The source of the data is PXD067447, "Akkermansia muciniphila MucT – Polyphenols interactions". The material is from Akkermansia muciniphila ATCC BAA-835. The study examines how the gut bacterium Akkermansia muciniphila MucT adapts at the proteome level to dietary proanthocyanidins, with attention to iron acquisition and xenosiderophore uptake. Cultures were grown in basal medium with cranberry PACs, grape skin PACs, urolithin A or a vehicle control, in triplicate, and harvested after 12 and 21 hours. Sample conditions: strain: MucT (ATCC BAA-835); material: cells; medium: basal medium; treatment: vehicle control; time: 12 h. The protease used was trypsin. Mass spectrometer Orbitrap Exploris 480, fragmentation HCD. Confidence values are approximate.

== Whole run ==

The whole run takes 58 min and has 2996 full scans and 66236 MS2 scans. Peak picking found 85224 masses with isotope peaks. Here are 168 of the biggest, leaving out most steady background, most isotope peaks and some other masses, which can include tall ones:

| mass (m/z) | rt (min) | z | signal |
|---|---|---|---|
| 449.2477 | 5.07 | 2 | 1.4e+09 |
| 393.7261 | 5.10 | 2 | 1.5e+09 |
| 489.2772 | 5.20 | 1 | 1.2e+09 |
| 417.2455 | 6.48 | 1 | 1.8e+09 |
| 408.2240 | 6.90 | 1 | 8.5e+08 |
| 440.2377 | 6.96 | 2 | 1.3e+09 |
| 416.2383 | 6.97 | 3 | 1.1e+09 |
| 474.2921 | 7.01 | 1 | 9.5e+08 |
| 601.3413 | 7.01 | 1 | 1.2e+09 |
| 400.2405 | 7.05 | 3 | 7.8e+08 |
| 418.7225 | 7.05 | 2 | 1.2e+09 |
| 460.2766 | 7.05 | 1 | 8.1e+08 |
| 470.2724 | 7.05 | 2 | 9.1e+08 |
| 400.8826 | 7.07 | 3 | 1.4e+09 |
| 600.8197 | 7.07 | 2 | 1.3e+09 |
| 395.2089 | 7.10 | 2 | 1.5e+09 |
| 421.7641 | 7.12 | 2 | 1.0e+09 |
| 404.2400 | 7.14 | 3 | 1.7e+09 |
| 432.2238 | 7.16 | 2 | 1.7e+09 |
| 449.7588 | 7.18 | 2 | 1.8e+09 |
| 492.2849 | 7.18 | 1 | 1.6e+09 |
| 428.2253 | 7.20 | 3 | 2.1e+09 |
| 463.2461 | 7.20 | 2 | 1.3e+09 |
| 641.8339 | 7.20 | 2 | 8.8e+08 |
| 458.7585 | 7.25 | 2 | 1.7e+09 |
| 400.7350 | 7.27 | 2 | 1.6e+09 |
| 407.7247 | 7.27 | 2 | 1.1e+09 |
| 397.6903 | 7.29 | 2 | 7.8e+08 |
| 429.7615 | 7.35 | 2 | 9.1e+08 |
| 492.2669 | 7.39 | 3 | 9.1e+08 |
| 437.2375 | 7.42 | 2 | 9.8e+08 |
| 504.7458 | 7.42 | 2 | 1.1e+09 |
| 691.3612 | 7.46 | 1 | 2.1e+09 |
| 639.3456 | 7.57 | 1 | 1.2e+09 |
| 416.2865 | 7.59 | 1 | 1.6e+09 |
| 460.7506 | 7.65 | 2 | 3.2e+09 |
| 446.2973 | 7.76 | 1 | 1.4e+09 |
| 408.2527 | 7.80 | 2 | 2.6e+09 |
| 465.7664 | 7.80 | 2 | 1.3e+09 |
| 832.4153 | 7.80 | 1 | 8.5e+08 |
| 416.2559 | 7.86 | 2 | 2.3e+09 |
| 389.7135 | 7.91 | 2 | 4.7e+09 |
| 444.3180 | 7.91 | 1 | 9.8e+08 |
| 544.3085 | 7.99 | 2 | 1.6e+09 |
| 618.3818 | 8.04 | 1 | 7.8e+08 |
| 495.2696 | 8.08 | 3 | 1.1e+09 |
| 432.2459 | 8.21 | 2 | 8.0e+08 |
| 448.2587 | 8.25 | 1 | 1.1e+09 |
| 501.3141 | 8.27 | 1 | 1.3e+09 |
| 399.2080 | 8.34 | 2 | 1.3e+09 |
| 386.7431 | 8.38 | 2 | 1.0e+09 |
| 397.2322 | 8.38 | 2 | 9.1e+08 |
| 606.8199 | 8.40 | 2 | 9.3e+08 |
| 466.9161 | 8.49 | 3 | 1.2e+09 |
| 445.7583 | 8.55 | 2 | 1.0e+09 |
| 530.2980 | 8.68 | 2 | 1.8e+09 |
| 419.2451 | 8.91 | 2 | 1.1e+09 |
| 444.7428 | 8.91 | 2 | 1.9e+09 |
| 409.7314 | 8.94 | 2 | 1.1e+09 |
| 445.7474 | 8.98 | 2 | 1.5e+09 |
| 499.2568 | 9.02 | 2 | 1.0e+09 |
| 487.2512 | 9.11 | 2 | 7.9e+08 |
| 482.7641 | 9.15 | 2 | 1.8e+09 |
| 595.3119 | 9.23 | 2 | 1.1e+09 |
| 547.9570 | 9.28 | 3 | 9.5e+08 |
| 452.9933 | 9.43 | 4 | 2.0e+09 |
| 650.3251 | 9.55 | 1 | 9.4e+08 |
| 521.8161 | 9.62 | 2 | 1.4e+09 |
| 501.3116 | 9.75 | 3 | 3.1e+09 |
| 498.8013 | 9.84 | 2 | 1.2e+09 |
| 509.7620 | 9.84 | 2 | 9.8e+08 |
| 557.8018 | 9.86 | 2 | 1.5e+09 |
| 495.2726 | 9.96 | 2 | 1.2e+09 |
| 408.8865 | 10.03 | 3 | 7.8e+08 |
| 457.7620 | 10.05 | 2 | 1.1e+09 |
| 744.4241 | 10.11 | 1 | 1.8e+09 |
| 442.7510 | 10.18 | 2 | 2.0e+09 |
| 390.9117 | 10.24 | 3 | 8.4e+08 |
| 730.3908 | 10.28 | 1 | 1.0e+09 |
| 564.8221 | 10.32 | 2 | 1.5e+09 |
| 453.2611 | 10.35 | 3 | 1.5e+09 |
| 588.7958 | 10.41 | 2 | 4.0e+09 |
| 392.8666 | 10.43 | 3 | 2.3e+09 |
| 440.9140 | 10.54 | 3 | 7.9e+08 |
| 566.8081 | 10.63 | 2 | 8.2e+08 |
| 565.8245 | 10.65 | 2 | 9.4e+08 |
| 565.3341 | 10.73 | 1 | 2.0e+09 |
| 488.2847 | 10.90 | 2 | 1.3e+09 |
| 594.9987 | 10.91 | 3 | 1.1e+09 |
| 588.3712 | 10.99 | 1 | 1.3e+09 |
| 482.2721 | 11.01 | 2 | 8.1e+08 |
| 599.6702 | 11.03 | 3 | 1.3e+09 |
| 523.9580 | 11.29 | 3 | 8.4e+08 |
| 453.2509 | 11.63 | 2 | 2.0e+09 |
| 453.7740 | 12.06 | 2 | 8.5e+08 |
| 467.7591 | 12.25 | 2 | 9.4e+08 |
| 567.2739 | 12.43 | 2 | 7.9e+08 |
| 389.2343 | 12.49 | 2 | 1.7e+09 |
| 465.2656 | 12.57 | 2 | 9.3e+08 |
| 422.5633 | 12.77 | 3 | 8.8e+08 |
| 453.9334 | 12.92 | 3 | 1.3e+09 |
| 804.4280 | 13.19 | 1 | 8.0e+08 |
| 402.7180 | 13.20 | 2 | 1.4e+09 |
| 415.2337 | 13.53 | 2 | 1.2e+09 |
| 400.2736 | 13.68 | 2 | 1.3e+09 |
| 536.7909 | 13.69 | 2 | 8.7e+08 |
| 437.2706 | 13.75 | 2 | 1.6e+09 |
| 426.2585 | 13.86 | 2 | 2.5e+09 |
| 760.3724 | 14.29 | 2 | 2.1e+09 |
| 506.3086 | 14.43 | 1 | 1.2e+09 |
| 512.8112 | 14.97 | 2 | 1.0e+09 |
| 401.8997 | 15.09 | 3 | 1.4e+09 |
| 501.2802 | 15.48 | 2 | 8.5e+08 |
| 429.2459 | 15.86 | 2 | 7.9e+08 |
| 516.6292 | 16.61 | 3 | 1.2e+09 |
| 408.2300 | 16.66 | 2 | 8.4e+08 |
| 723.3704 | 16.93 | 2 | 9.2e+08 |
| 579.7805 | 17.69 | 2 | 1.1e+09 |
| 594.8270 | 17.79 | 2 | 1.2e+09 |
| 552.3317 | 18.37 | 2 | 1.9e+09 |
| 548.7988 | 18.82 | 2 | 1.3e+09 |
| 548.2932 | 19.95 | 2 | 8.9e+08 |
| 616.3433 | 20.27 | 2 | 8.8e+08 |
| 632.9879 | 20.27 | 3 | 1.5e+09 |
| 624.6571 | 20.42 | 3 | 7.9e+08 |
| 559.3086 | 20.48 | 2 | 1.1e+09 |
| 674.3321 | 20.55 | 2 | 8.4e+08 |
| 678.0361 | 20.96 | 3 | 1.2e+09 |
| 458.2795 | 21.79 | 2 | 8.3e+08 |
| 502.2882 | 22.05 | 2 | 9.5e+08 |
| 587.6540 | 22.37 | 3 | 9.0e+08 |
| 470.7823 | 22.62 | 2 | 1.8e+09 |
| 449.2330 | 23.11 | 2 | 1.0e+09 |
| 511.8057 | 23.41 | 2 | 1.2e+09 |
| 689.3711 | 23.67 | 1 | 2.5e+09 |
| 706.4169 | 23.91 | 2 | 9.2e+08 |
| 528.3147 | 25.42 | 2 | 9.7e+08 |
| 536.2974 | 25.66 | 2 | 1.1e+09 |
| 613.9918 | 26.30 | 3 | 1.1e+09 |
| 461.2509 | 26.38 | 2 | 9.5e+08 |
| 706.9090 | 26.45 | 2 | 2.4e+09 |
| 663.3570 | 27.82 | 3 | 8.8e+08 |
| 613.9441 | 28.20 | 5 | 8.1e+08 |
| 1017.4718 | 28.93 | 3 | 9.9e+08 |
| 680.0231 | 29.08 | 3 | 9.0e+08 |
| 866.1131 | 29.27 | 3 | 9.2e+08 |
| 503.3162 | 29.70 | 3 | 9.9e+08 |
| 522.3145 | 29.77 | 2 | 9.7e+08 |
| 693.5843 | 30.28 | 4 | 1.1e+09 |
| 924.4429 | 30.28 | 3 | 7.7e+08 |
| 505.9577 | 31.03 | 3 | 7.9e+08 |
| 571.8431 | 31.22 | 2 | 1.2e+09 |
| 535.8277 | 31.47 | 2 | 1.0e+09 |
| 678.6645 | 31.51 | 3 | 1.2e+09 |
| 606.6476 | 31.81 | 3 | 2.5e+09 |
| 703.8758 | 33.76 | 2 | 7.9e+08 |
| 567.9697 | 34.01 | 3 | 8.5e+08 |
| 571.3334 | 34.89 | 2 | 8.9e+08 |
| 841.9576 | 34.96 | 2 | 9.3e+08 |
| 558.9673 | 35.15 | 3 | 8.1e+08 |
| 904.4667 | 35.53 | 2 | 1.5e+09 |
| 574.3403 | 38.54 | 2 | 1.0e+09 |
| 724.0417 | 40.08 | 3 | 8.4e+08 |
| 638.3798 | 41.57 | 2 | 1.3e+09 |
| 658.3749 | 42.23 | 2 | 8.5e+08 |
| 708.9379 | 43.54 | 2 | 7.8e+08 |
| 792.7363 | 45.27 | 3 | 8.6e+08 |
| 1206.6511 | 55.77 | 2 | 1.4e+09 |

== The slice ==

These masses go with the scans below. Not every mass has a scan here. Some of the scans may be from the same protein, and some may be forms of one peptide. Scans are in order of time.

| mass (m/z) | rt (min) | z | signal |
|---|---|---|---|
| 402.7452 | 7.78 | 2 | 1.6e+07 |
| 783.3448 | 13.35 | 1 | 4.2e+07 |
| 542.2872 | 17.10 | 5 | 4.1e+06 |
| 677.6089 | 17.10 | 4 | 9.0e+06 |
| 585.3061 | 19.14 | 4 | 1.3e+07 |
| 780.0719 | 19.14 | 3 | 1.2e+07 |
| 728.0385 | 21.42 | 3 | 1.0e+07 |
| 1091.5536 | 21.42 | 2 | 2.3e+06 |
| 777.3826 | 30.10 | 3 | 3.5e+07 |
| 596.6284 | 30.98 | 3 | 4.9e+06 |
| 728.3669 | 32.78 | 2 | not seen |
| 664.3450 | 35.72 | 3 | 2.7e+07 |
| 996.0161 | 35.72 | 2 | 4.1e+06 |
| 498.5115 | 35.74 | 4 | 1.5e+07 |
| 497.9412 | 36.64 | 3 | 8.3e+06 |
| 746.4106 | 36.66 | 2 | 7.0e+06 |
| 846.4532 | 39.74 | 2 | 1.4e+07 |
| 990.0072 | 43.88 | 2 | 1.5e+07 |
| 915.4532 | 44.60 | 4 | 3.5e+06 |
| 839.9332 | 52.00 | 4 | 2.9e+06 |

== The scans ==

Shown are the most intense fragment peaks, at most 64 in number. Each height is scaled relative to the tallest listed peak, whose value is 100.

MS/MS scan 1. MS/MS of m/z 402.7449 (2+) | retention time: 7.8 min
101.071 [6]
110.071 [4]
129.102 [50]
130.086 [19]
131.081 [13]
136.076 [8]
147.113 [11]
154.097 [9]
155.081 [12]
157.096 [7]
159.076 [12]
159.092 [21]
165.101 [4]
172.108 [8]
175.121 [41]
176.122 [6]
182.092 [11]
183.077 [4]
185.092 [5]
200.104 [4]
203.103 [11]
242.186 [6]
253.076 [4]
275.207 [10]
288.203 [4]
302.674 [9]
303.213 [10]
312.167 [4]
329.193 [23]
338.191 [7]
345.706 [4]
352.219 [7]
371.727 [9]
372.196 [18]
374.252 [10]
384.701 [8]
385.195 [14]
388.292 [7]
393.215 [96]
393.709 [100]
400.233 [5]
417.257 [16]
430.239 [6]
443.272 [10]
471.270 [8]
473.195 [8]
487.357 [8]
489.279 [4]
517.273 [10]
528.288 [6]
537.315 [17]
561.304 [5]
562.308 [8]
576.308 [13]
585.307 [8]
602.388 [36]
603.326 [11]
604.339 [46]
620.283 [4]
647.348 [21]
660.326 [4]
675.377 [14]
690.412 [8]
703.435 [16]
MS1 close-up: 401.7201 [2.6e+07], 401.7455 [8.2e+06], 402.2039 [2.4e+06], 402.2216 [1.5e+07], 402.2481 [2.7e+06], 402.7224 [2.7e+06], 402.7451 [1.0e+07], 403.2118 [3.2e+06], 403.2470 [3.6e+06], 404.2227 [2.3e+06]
Peptide: TTDVLKK (fairly high)
Peak annotations:
* 129.10 = y1-H2O
* 130.09 = y1-NH3
* 147.11 = y1
* 185.09 = b2-H2O
* 203.10 = b2
* 275.21 = y2
* 352.22 = y6^2+
* 388.29 = y3
* 487.36 = y4
* 602.39 = y5
* 703.44 = y6
Probably co-isolated: RTGGVGGCSTPGR [z=3] - y3 329.19, b4 372.20, y4 430.24, b5 471.27, y5 517.27, b6 528.29, b7 585.31, y6 620.28

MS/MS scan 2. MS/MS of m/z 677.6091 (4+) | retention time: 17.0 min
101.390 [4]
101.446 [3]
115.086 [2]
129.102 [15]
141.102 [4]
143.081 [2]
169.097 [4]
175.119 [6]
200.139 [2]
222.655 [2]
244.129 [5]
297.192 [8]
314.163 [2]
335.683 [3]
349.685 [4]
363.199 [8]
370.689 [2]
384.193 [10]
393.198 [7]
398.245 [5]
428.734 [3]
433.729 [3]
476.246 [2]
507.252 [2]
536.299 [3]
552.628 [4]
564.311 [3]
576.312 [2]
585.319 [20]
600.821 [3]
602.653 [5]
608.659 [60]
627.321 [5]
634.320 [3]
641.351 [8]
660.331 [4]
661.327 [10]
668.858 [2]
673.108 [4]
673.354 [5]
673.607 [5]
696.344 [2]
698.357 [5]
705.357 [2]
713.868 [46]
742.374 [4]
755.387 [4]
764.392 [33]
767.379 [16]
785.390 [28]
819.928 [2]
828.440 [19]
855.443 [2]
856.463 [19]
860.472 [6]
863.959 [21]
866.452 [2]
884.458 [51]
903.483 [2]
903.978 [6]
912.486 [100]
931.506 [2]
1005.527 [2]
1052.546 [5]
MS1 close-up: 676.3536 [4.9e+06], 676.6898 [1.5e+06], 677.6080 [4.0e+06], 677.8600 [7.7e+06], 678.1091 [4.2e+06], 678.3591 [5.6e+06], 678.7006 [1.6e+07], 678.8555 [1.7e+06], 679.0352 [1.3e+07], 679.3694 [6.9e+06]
Peptide: AAARQEASVPAKTPEELQQEELRR (high)
Peak annotations:
* 115.09 = a2
* 141.10 = internal PA-CO
* 143.08 = b2
* 169.10 = internal PA
* 175.12 = y1
* 200.14 = internal AK
* 222.66 = y3^2+
* 297.19 = internal PAK
* 314.16 = b6^2+
* 349.69 = b7^2+
* 384.19 = b8-H2O^2+
* 393.20 = b8^2+
* 433.73 = b9-H2O^2+
* 476.25 = y11^3+
* 536.30 = y8^2+
* 552.63 = y13^3+
* 576.31 = y14^3+
* 600.82 = y9^2+
* 608.66 = y15^3+
* 627.32 = b6
* 641.35 = b13^2+
* 673.11 = parent-H2O^4+
* 673.35 = parent-NH3^4+
* 673.61 = parent-NH3^4+ 13C
* 698.36 = b7
* 705.36 = y11-NH3^2+
* 713.87 = y11^2+
* 764.39 = y12^2+
* 767.38 = b8-H2O
* 785.39 = b8
* 819.93 = y13-NH3^2+
* 828.44 = y13^2+
* 855.44 = y14-NH3^2+
* 856.46 = a9
* 863.96 = y14^2+
* 866.45 = b9-H2O
* 884.46 = b9
* 903.48 = y15-H2O^2+
* 903.98 = y15-NH3^2+
* 912.49 = y15^2+
* 1005.53 = y17^2+
* 1052.55 = b11

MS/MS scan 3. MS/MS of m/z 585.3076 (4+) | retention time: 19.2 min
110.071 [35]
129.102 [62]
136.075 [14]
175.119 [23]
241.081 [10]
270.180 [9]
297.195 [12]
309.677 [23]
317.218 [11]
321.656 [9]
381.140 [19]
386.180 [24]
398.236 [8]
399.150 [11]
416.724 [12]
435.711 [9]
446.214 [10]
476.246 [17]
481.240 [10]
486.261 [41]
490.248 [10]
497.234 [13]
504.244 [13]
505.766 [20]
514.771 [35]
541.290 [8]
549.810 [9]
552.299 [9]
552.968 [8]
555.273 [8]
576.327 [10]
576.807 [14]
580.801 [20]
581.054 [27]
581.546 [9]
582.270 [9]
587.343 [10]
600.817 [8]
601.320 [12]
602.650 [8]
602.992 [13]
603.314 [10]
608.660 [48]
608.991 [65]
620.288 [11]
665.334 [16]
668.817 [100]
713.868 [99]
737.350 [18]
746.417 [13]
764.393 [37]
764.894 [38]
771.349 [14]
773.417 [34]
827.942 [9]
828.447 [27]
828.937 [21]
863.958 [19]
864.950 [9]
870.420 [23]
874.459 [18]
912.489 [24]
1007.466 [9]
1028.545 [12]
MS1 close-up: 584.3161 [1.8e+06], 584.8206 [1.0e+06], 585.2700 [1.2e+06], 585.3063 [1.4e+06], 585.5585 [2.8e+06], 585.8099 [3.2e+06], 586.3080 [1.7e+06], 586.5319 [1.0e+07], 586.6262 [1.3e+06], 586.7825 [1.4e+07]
Compared with scan 2, this peptide measures about 369.21 Da lighter. Shared peaks include scan 2's y1, y9^2+, y11^2+, y11^3+, y12^2+, y13^2+, y14^2+ and y15^3+.
Peptide: QEASVPAKTPEELQQEELRR (fairly high)
Peak annotations:
* 175.12 = y1
* 241.08 = b2-NH3
* 297.20 = internal PAK
* 399.15 = b4-NH3
* 476.25 = y11^3+
* 497.23 = b5-H2O
* 580.80 = parent-H2O^4+
* 581.05 = parent-NH3^4+
* 600.82 = y9^2+
* 601.32 = y9^2+ 13C
* 608.66 = y15^3+
* 608.99 = y15^3+ 13C
* 665.33 = y10^2+
* 713.87 = y11^2+
* 764.39 = y12^2+
* 764.89 = y12^2+ 13C
* 828.45 = y13^2+
* 863.96 = y14^2+
* 912.49 = b9

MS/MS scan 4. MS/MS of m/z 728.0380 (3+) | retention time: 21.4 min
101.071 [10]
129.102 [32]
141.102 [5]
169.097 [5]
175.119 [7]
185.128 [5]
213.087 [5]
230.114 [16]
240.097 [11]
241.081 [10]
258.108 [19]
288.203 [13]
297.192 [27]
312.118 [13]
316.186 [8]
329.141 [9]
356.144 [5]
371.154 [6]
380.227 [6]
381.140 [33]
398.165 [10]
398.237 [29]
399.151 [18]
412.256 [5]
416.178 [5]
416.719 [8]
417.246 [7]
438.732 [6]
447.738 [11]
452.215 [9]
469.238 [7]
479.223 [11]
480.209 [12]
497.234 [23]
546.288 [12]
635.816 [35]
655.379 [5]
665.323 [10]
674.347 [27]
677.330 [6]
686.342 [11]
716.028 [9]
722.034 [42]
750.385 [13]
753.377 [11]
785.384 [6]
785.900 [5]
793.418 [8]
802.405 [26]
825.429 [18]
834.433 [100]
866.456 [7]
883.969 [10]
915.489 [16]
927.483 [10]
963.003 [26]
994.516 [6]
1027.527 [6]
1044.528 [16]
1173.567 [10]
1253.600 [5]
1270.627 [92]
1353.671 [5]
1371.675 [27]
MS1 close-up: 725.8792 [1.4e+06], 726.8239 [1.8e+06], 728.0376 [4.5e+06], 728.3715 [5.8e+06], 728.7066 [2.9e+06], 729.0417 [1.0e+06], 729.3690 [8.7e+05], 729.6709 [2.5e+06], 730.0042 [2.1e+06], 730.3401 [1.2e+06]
Relative to scan 3, the neutral mass is about 156.11 Da lighter. Recurring here: that scan's y1. Shifted by that mass, divided by the ion's charge: that scan's y11^2+ to 635.82 (y10^2+ here), y12^2+ to 686.34 (y11^2+ here), y13^2+ to 750.39 (y12^2+ here), y14^2+ to 785.90 (y13^2+ here).
Peptide: QEASVPAKTPEELQQEELR (high)
Peak annotations:
* 101.07 = a1
* 141.10 = internal PA-CO
* 169.10 = internal PA
* 175.12 = y1
* 230.11 = a2
* 240.10 = b2-H2O
* 241.08 = b2-NH3
* 258.11 = b2
* 288.20 = y2
* 297.19 = internal PAK
* 312.12 = b3-NH3
* 356.14 = internal PEE
* 398.17 = b4-H2O
* 398.24 = internal PAKT
* 399.15 = b4-NH3
* 416.18 = b4
* 417.25 = y3
* 447.74 = b9-H2O^2+
* 497.23 = b5-H2O
* 546.29 = y4
* 635.82 = y10^2+
* 665.32 = b7-H2O
* 674.35 = y5
* 677.33 = y11-H2O^2+
* 686.34 = y11^2+
* 722.03 = parent-H2O^3+
* 750.39 = y12^2+
* 785.38 = y6-NH3
* 785.90 = y13^2+
* 793.42 = b8-H2O
* 802.41 = y6
* 825.43 = y14-H2O^2+
* 834.43 = y14^2+
* 883.97 = y15^2+
* 915.49 = y7
* 927.48 = y16^2+
* 963.00 = y17^2+
* 1027.53 = y18^2+
* 1044.53 = y8
* 1173.57 = y9
* 1253.60 = y10-NH3
* 1270.63 = y10
* 1353.67 = y11-H2O
* 1371.68 = y11

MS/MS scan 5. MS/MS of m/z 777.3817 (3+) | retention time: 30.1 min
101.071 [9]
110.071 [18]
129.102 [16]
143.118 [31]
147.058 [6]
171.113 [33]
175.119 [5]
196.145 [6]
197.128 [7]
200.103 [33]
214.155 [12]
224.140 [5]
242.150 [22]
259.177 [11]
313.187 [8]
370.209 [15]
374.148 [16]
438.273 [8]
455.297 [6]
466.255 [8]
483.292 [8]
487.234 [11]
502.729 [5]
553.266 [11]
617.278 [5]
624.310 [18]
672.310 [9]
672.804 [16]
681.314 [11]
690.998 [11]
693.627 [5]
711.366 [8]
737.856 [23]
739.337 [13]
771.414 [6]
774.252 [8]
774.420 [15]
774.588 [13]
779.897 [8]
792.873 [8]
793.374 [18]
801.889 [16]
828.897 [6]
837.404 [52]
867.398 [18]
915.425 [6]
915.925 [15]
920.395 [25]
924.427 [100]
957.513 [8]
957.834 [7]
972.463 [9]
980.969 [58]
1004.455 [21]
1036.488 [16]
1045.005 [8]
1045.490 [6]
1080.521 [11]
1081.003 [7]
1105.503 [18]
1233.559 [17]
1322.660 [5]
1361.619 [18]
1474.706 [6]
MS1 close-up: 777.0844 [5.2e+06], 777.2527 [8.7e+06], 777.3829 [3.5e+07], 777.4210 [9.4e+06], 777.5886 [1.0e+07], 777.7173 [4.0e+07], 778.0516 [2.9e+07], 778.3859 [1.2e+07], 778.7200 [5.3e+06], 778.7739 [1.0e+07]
Peptide: unknown

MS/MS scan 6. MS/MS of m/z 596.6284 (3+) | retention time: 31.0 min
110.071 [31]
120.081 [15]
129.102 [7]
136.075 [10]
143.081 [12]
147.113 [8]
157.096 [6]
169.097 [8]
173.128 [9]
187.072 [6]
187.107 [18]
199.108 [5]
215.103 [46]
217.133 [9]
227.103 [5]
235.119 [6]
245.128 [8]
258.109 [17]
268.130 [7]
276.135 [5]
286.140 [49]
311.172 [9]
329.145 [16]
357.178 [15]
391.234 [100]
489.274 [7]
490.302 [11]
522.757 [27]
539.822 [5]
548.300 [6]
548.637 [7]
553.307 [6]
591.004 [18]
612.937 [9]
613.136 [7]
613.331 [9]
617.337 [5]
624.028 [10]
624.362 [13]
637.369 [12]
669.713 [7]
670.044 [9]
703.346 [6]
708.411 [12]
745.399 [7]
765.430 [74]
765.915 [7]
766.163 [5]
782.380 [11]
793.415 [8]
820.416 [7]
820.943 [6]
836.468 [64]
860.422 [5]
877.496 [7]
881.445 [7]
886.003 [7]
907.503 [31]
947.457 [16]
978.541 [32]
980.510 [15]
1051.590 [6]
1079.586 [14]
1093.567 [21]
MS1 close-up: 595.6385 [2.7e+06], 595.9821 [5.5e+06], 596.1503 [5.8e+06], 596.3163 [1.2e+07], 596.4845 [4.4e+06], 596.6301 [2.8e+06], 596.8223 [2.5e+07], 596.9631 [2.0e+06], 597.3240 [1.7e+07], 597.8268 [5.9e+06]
Peptide: KGSTFFNVSGMTLDQR (low)
Peak annotations:
* 120.08 = imm F
* 169.10 = b2-NH3
* 357.18 = b4-NH3
* 782.38 = b7
* 881.45 = b8
Probably co-isolated: VDAAAGAFVPFK [z=2] - y1 147.11, b2 215.10, b3 286.14, y3 391.23, y4 490.30, y5 637.37, b8 703.35, y6 708.41, y7 765.43, y8 836.47, y9 907.50, y10 978.54, y11 1093.57

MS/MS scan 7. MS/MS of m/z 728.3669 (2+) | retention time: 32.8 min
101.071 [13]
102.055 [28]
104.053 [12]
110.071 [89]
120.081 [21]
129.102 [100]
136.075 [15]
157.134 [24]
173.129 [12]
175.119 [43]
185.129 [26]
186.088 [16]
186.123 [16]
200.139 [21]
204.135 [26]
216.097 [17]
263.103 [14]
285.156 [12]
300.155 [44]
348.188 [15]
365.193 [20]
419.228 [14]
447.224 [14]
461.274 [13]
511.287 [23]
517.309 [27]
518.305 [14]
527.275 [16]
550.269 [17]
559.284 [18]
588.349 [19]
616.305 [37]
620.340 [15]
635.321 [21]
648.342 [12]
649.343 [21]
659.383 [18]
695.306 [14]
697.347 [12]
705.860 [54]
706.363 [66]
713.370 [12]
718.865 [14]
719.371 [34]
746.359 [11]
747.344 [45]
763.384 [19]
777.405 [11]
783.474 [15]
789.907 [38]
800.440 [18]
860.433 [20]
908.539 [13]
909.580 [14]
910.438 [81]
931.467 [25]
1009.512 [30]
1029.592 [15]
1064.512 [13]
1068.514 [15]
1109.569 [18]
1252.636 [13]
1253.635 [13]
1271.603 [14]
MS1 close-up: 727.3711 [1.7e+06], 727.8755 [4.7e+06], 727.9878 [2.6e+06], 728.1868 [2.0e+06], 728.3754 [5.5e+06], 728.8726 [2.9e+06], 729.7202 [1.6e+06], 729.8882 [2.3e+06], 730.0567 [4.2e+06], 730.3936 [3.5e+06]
Peptide: LADFVFQC(pam)TGVGK (fairly high)
Peak annotations:
* 101.07 = imm Q
* 120.08 = imm F
* 129.10 = y1-H2O
* 157.13 = a2
* 185.13 = b2
* 186.12 = y2-H2O
* 204.14 = y2
* 300.16 = b3
* 419.23 = a4
* 447.22 = b4
* 461.27 = y5
* 635.32 = y6
* 719.37 = parent-H2O^2+
* 746.36 = y7-NH3
* 763.38 = y7
* 910.44 = y8
* 1009.51 = y9
* 1271.60 = y11

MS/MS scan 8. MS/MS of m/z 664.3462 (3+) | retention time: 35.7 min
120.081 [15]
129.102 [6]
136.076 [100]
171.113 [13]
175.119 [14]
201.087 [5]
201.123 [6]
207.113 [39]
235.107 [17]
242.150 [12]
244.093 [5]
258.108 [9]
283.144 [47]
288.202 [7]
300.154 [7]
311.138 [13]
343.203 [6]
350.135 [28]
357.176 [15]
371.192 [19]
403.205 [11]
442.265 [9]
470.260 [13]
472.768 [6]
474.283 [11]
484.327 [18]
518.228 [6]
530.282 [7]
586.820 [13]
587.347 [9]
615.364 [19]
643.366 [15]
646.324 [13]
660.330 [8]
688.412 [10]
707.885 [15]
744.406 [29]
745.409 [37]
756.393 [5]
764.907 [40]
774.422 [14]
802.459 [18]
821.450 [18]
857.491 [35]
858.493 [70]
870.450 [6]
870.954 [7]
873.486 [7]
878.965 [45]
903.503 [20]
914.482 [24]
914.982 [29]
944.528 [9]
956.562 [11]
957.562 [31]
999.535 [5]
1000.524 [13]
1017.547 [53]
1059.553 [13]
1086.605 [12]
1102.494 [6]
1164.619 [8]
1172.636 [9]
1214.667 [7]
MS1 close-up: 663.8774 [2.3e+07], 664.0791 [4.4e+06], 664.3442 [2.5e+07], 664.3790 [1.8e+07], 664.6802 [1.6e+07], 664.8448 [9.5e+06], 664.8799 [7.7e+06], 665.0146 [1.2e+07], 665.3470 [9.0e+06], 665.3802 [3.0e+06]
Peptide: YADLNELLDAVKKDNGGR (high)
Peak annotations:
* 136.08 = imm Y
* 175.12 = y1
* 207.11 = a2
* 235.11 = b2
* 244.09 = internal NE
* 300.15 = internal ADL
* 350.14 = b3
* 357.18 = internal LNE
* 403.21 = y4
* 472.77 = y9^2+
* 518.23 = y5
* 530.28 = y10^2+
* 586.82 = y11^2+
* 643.37 = y12^2+
* 646.32 = y6
* 707.89 = y13^2+
* 756.39 = y14-NH3^2+
* 764.91 = y14^2+
* 774.42 = y7
* 821.45 = y15^2+
* 870.45 = y16-NH3^2+
* 870.95 = y16-NH3^2+ 13C
* 873.49 = y8
* 878.97 = y16^2+
* 914.48 = y17^2+
* 914.98 = y17^2+ 13C
* 944.53 = y9
* 1059.55 = y10
* 1172.64 = y11
Probably co-isolated: LGAEVLEMPVIR [z=2] - b2 171.11, b3 242.15, y2 288.20, b4 371.19, b5 470.26, y4 484.33, y5 615.36, y6 744.41, y7 857.49, y8 956.56

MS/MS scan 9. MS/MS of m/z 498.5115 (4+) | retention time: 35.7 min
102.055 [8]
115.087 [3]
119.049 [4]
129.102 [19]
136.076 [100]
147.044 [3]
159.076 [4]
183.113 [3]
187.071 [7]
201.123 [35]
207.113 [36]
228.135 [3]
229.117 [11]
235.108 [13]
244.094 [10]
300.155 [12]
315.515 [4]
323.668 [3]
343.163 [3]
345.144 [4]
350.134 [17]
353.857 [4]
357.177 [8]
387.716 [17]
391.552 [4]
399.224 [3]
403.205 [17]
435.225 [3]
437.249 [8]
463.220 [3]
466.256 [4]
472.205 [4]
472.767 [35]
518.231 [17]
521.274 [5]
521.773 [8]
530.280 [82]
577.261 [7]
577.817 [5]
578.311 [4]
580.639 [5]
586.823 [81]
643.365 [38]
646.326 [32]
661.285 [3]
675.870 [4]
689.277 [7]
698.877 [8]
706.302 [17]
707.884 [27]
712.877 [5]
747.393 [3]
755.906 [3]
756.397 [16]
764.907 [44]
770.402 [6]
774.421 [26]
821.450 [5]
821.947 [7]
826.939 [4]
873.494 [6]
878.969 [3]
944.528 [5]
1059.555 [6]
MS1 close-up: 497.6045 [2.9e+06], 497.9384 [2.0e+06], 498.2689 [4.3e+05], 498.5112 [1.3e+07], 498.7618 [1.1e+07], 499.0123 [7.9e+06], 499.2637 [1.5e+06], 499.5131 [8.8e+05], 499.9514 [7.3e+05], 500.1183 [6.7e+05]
Same neutral mass as scan 8, at another charge and at about the same time. The peaks in common include that scan's y10, y10^2+, y11^2+, y12^2+, y13^2+, y14^2+, y15^2+ and y16^2+.
Peptide: YADLNELLDAVKKDNGGR (high)
Peak annotations:
* 102.06 = imm E
* 136.08 = imm Y
* 159.08 = internal AD-CO
* 187.07 = internal AD
* 201.12 = internal DL-CO
* 207.11 = a2
* 228.14 = internal LN
* 229.12 = internal DL
* 235.11 = b2
* 244.09 = internal NE
* 300.16 = internal ADL
* 315.52 = y9^3+
* 323.67 = y6^2+
* 343.16 = internal DLN
* 350.13 = b3
* 353.86 = y10^3+
* 357.18 = internal LNE
* 387.72 = y7^2+
* 391.55 = y11^3+
* 399.22 = internal LDAV
* 403.21 = y4
* 435.23 = a4
* 437.25 = y8^2+
* 463.22 = b4
* 472.21 = internal DLNE
* 472.77 = y9^2+
* 518.23 = y5
* 521.27 = y10-H2O^2+
* 521.77 = y10-NH3^2+
* 530.28 = y10^2+
* 577.26 = b5
* 577.82 = y11-H2O^2+
* 578.31 = y11-NH3^2+
* 586.82 = y11^2+
* 643.37 = y12^2+
* 646.33 = y6
* 689.28 = b6-NH3
* 698.88 = y13-H2O^2+
* 706.30 = b6
* 707.88 = y13^2+
* 755.91 = y14-H2O^2+
* 764.91 = y14^2+
* 774.42 = y7
* 821.45 = y15^2+
* 821.95 = y15^2+ 13C
* 873.49 = y8
* 878.97 = y16^2+
* 944.53 = y9
* 1059.56 = y10

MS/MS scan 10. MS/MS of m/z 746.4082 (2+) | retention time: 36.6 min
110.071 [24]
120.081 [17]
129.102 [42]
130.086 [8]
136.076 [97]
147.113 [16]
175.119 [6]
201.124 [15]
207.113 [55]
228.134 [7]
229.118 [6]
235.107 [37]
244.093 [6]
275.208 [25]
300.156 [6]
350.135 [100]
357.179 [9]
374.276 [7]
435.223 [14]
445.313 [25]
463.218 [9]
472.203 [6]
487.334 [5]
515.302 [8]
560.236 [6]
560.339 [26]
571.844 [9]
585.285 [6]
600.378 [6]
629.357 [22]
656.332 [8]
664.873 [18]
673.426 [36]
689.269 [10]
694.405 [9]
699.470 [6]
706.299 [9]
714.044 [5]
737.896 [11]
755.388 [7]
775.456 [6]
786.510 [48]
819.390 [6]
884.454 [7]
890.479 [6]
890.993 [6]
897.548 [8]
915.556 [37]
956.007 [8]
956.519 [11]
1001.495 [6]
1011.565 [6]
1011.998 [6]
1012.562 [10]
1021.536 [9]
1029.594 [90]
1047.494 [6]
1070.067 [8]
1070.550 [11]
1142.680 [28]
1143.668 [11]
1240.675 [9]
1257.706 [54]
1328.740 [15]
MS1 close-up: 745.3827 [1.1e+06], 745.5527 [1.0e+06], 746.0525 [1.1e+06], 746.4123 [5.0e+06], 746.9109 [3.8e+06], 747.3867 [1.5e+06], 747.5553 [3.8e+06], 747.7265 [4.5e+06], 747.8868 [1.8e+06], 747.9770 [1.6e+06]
Compared with scan 8, the neutral mass is about 499.21 Da lighter. Recurring here: that scan's b2 and b3. Moved by the same mass: that scan's y6 to 147.11 (y1 here), y7 to 275.21 (y2 here), y8 to 374.28 (y3 here), y9 to 445.31 (y4 here), y10 to 560.34 (y5 here).
Peptide: YADLNELLDAVKK (high)
Peak annotations:
* 129.10 = y1-H2O
* 130.09 = y1-NH3
* 136.08 = imm Y
* 147.11 = y1
* 201.12 = internal DL-CO
* 207.11 = a2
* 228.13 = internal LN
* 229.12 = internal DL
* 235.11 = b2
* 244.09 = internal NE
* 275.21 = y2
* 300.16 = internal ADL
* 350.14 = b3
* 357.18 = internal LNE
* 374.28 = y3
* 435.22 = a4
* 445.31 = y4
* 463.22 = b4
* 472.20 = internal DLNE
* 515.30 = y9^2+
* 560.24 = b5-NH3
* 560.34 = y5
* 571.84 = y10^2+
* 629.36 = y11^2+
* 664.87 = y12^2+
* 673.43 = y6
* 689.27 = b6-NH3
* 706.30 = b6
* 737.90 = parent-NH3^2+
* 786.51 = y7
* 819.39 = b7
* 897.55 = y8-H2O
* 915.56 = y8
* 1012.56 = y9-NH3
* 1029.59 = y9
* 1047.49 = b9
* 1142.68 = y10
* 1240.68 = y11-NH3
* 1257.71 = y11
* 1328.74 = y12

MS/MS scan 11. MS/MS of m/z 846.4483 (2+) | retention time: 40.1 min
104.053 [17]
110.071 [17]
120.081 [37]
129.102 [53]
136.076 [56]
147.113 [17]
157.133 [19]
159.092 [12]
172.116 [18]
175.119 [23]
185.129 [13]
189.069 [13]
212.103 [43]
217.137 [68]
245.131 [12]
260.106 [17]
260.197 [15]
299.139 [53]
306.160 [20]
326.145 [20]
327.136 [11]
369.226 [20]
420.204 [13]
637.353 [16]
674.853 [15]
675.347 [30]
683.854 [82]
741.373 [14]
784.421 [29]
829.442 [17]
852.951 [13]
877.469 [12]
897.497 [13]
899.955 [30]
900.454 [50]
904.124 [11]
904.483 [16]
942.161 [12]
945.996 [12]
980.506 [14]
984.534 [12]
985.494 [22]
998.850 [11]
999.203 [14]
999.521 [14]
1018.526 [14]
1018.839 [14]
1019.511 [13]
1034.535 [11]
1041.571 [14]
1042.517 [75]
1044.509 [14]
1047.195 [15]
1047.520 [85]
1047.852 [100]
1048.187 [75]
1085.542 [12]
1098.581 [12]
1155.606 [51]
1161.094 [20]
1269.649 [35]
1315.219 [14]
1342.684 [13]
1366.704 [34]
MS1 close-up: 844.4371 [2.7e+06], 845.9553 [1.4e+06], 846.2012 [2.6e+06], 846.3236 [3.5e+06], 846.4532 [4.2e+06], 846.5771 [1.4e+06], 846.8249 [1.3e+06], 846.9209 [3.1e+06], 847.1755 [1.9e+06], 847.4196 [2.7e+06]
Peptide: no peptide assigned

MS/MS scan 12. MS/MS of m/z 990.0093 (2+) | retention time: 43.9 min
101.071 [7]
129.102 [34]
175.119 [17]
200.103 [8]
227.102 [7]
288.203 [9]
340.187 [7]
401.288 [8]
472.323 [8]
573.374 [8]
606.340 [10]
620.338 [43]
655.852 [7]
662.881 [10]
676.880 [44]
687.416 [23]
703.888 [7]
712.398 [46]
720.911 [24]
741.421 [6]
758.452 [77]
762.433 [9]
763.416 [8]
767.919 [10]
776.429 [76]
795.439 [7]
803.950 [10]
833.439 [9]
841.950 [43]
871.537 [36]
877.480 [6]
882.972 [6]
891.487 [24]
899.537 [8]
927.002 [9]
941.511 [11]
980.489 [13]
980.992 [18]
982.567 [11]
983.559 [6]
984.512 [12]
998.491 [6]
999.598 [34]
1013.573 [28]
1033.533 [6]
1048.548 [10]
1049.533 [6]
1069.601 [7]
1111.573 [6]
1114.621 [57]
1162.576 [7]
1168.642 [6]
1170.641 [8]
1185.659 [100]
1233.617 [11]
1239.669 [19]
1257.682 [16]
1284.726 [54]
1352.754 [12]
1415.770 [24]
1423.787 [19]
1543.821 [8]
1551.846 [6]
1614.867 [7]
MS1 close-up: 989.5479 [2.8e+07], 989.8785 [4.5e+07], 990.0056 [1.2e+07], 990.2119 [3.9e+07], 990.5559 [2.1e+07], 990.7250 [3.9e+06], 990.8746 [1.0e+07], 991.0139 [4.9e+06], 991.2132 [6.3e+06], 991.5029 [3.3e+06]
Peptide: FKLDEIAEALETNVQMK (low)
Peak annotations:
* 101.07 = imm Q
* 129.10 = y1-H2O
* 980.99 = parent-H2O^2+
* 1033.53 = y9
* 1162.58 = y10
* 1233.62 = y11
Probably co-isolated: KLSALRTENPELAQMVADQIANTALLR [z=3] - y1 175.12, y2 288.20, y3 401.29, y4 472.32, y5 573.37, y6 687.42, y7 758.45, y8 871.54, b8 899.54, y9 999.60, b9 1013.57, y10 1114.62, y11 1185.66, b11 1239.67, y12 1284.73, b12 1352.75, y13 1415.77, b13 1423.79, y14 1543.82, b14 1551.85, y15 1614.87

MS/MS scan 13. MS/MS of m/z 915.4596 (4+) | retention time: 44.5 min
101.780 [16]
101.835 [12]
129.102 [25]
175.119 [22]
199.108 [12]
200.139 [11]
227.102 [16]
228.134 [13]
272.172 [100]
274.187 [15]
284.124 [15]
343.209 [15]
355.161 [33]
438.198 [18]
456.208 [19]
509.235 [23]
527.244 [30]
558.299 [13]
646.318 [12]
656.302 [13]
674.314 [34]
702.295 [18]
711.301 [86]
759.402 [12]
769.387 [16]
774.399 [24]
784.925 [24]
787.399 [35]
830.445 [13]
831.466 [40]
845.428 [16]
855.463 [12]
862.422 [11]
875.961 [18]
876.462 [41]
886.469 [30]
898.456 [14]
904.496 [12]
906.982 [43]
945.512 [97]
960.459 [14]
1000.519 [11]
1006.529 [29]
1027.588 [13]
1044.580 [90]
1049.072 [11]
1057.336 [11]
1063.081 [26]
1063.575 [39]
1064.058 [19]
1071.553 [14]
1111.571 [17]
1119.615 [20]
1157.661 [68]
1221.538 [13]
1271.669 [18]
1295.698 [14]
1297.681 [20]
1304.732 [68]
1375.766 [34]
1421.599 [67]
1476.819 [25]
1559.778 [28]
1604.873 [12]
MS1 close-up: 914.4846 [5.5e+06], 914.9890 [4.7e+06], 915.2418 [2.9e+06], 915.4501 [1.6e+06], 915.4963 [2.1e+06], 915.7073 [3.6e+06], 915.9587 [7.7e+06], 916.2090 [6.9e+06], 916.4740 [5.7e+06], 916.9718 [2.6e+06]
Peptide: NITKDTAGNPVALGDKIVTCIIPCGTCDACLNTPAR (fairly high)
Peak annotations:
* 175.12 = y1
* 200.14 = a2
* 228.13 = b2
* 343.21 = y3
* 558.30 = y5
* 702.30 = y14-H2O^2+
* 711.30 = y14^2+
* 774.40 = y7
* 845.43 = y8
* 904.50 = b18^2+
* 960.46 = y9
* 1006.53 = b20^2+
* 1063.08 = b21^2+
* 1063.58 = b21^2+ 13C
* 1111.57 = b11
* 1119.62 = b22^2+
* 1221.54 = y12
* 1295.70 = b13
* 1421.60 = y14

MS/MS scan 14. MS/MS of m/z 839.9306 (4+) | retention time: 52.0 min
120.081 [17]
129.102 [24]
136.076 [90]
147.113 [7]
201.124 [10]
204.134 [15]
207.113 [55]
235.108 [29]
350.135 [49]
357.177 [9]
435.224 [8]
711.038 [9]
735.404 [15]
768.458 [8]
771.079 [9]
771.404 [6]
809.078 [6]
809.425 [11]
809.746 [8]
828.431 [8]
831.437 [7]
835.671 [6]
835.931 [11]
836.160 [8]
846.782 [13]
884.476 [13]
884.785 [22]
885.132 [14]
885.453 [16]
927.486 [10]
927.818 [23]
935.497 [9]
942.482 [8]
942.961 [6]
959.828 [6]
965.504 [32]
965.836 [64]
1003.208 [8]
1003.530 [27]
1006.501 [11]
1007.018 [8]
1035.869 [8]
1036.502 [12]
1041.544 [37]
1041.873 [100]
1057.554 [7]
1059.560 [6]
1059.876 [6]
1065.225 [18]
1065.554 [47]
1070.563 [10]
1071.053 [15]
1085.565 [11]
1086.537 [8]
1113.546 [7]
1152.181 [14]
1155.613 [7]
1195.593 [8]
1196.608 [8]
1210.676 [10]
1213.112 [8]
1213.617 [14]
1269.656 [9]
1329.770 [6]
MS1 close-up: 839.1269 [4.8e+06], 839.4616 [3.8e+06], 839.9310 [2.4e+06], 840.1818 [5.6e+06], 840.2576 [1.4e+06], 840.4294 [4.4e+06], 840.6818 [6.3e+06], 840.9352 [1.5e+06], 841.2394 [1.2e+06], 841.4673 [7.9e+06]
Relative to scan 9, this peptide measures about 1365.68 Da heavier. The peaks in common include that scan's b2 and b3. Moved by the same mass, divided by the ion's charge: that scan's y6^2+ to 1006.50 (y19^2+ here), y7^2+ to 1070.56 (y20^2+ here), y9^2+ to 1155.61 (y22^2+ here), y10^2+ to 1213.11 (y23^2+ here), y10^3+ to 809.08 (y23^3+ here).
Peptide: YADLNELLDAVKKDNGGRLADFVFQCTGVGK (fairly high)
Peak annotations:
* 120.08 = imm F
* 129.10 = y1-H2O
* 136.08 = imm Y
* 147.11 = y1
* 204.13 = y2
* 207.11 = a2
* 235.11 = b2
* 350.14 = b3
* 357.18 = internal LNE
* 809.08 = y23^3+
* 835.67 = parent-NH3^4+
* 846.78 = y24^3+
* 884.48 = y25^3+
* 927.49 = y26^3+
* 927.82 = y26^3+ 13C
* 965.50 = y27^3+
* 965.84 = y27^3+ 13C
* 1003.21 = y28^3+
* 1006.50 = y19^2+
* 1041.54 = y29^3+
* 1041.87 = y29^3+ 13C
* 1065.23 = y30^3+
* 1065.55 = y30^3+ 13C
* 1070.56 = y20^2+
* 1085.57 = y10
* 1155.61 = y22^2+
* 1213.11 = y23^2+
* 1213.62 = y23^2+ 13C
* 1269.66 = y24^2+

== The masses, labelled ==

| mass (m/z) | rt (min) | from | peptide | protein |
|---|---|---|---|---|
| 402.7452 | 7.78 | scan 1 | TTDVLKK | Protein-export membrane protein SecG (B2UQ47) |
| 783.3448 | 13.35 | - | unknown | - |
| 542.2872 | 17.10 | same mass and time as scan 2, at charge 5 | AAARQEASVPAKTPEELQQEELRR | Protein-export membrane protein SecG (B2UQ47) |
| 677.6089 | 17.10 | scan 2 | AAARQEASVPAKTPEELQQEELRR | Protein-export membrane protein SecG (B2UQ47) |
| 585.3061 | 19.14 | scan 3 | QEASVPAKTPEELQQEELRR | Protein-export membrane protein SecG (B2UQ47) |
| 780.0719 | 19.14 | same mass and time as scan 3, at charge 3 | QEASVPAKTPEELQQEELRR | Protein-export membrane protein SecG (B2UQ47) |
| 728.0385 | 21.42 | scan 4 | QEASVPAKTPEELQQEELR | Protein-export membrane protein SecG (B2UQ47) |
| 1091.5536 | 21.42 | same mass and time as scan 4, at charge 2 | QEASVPAKTPEELQQEELR | Protein-export membrane protein SecG (B2UQ47) |
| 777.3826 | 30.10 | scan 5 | unknown | - |
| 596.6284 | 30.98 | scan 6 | KGSTFFNVSGMTLDQR (uncertain) | Alcohol dehydrogenase zinc-binding domain protein (B2UPP7), if the peptide is right |
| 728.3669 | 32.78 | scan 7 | LADFVFQC(pam)TGVGK | Alcohol dehydrogenase zinc-binding domain protein (B2UPP7) |
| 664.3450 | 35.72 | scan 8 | YADLNELLDAVKKDNGGR | Alcohol dehydrogenase zinc-binding domain protein (B2UPP7) |
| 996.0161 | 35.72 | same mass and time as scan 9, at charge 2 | YADLNELLDAVKKDNGGR | Alcohol dehydrogenase zinc-binding domain protein (B2UPP7) |
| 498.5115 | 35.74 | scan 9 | YADLNELLDAVKKDNGGR | Alcohol dehydrogenase zinc-binding domain protein (B2UPP7) |
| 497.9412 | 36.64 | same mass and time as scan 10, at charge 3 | YADLNELLDAVKK | Alcohol dehydrogenase zinc-binding domain protein (B2UPP7) |
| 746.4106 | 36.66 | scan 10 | YADLNELLDAVKK | Alcohol dehydrogenase zinc-binding domain protein (B2UPP7) |
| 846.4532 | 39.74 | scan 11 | unknown | - |
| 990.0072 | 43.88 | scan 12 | FKLDEIAEALETNVQMK (uncertain) | Alcohol dehydrogenase zinc-binding domain protein (B2UPP7), if the peptide is right |
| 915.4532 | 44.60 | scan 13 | NITKDTAGNPVALGDKIVTCIIPCGTCDACLNTPAR | Alcohol dehydrogenase zinc-binding domain protein (B2UPP7) |
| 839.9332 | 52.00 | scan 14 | YADLNELLDAVKKDNGGRLADFVFQCTGVGK | Alcohol dehydrogenase zinc-binding domain protein (B2UPP7) |

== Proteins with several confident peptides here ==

- Scans 1, 2, 3 and 4: 4 peptides of Protein-export membrane protein SecG (Amuc_0746, B2UQ47). These scans cover residues 58-64 and 103-126 of its 159 residues.
- Scans 7, 8, 9, 10, 13 and 14: 5 peptides of Alcohol dehydrogenase zinc-binding domain protein (Amuc_2116, B2UPP7). These scans cover residues 74-109 and 235-265 of its 373 residues. Scans 6 and 12 may belong here too.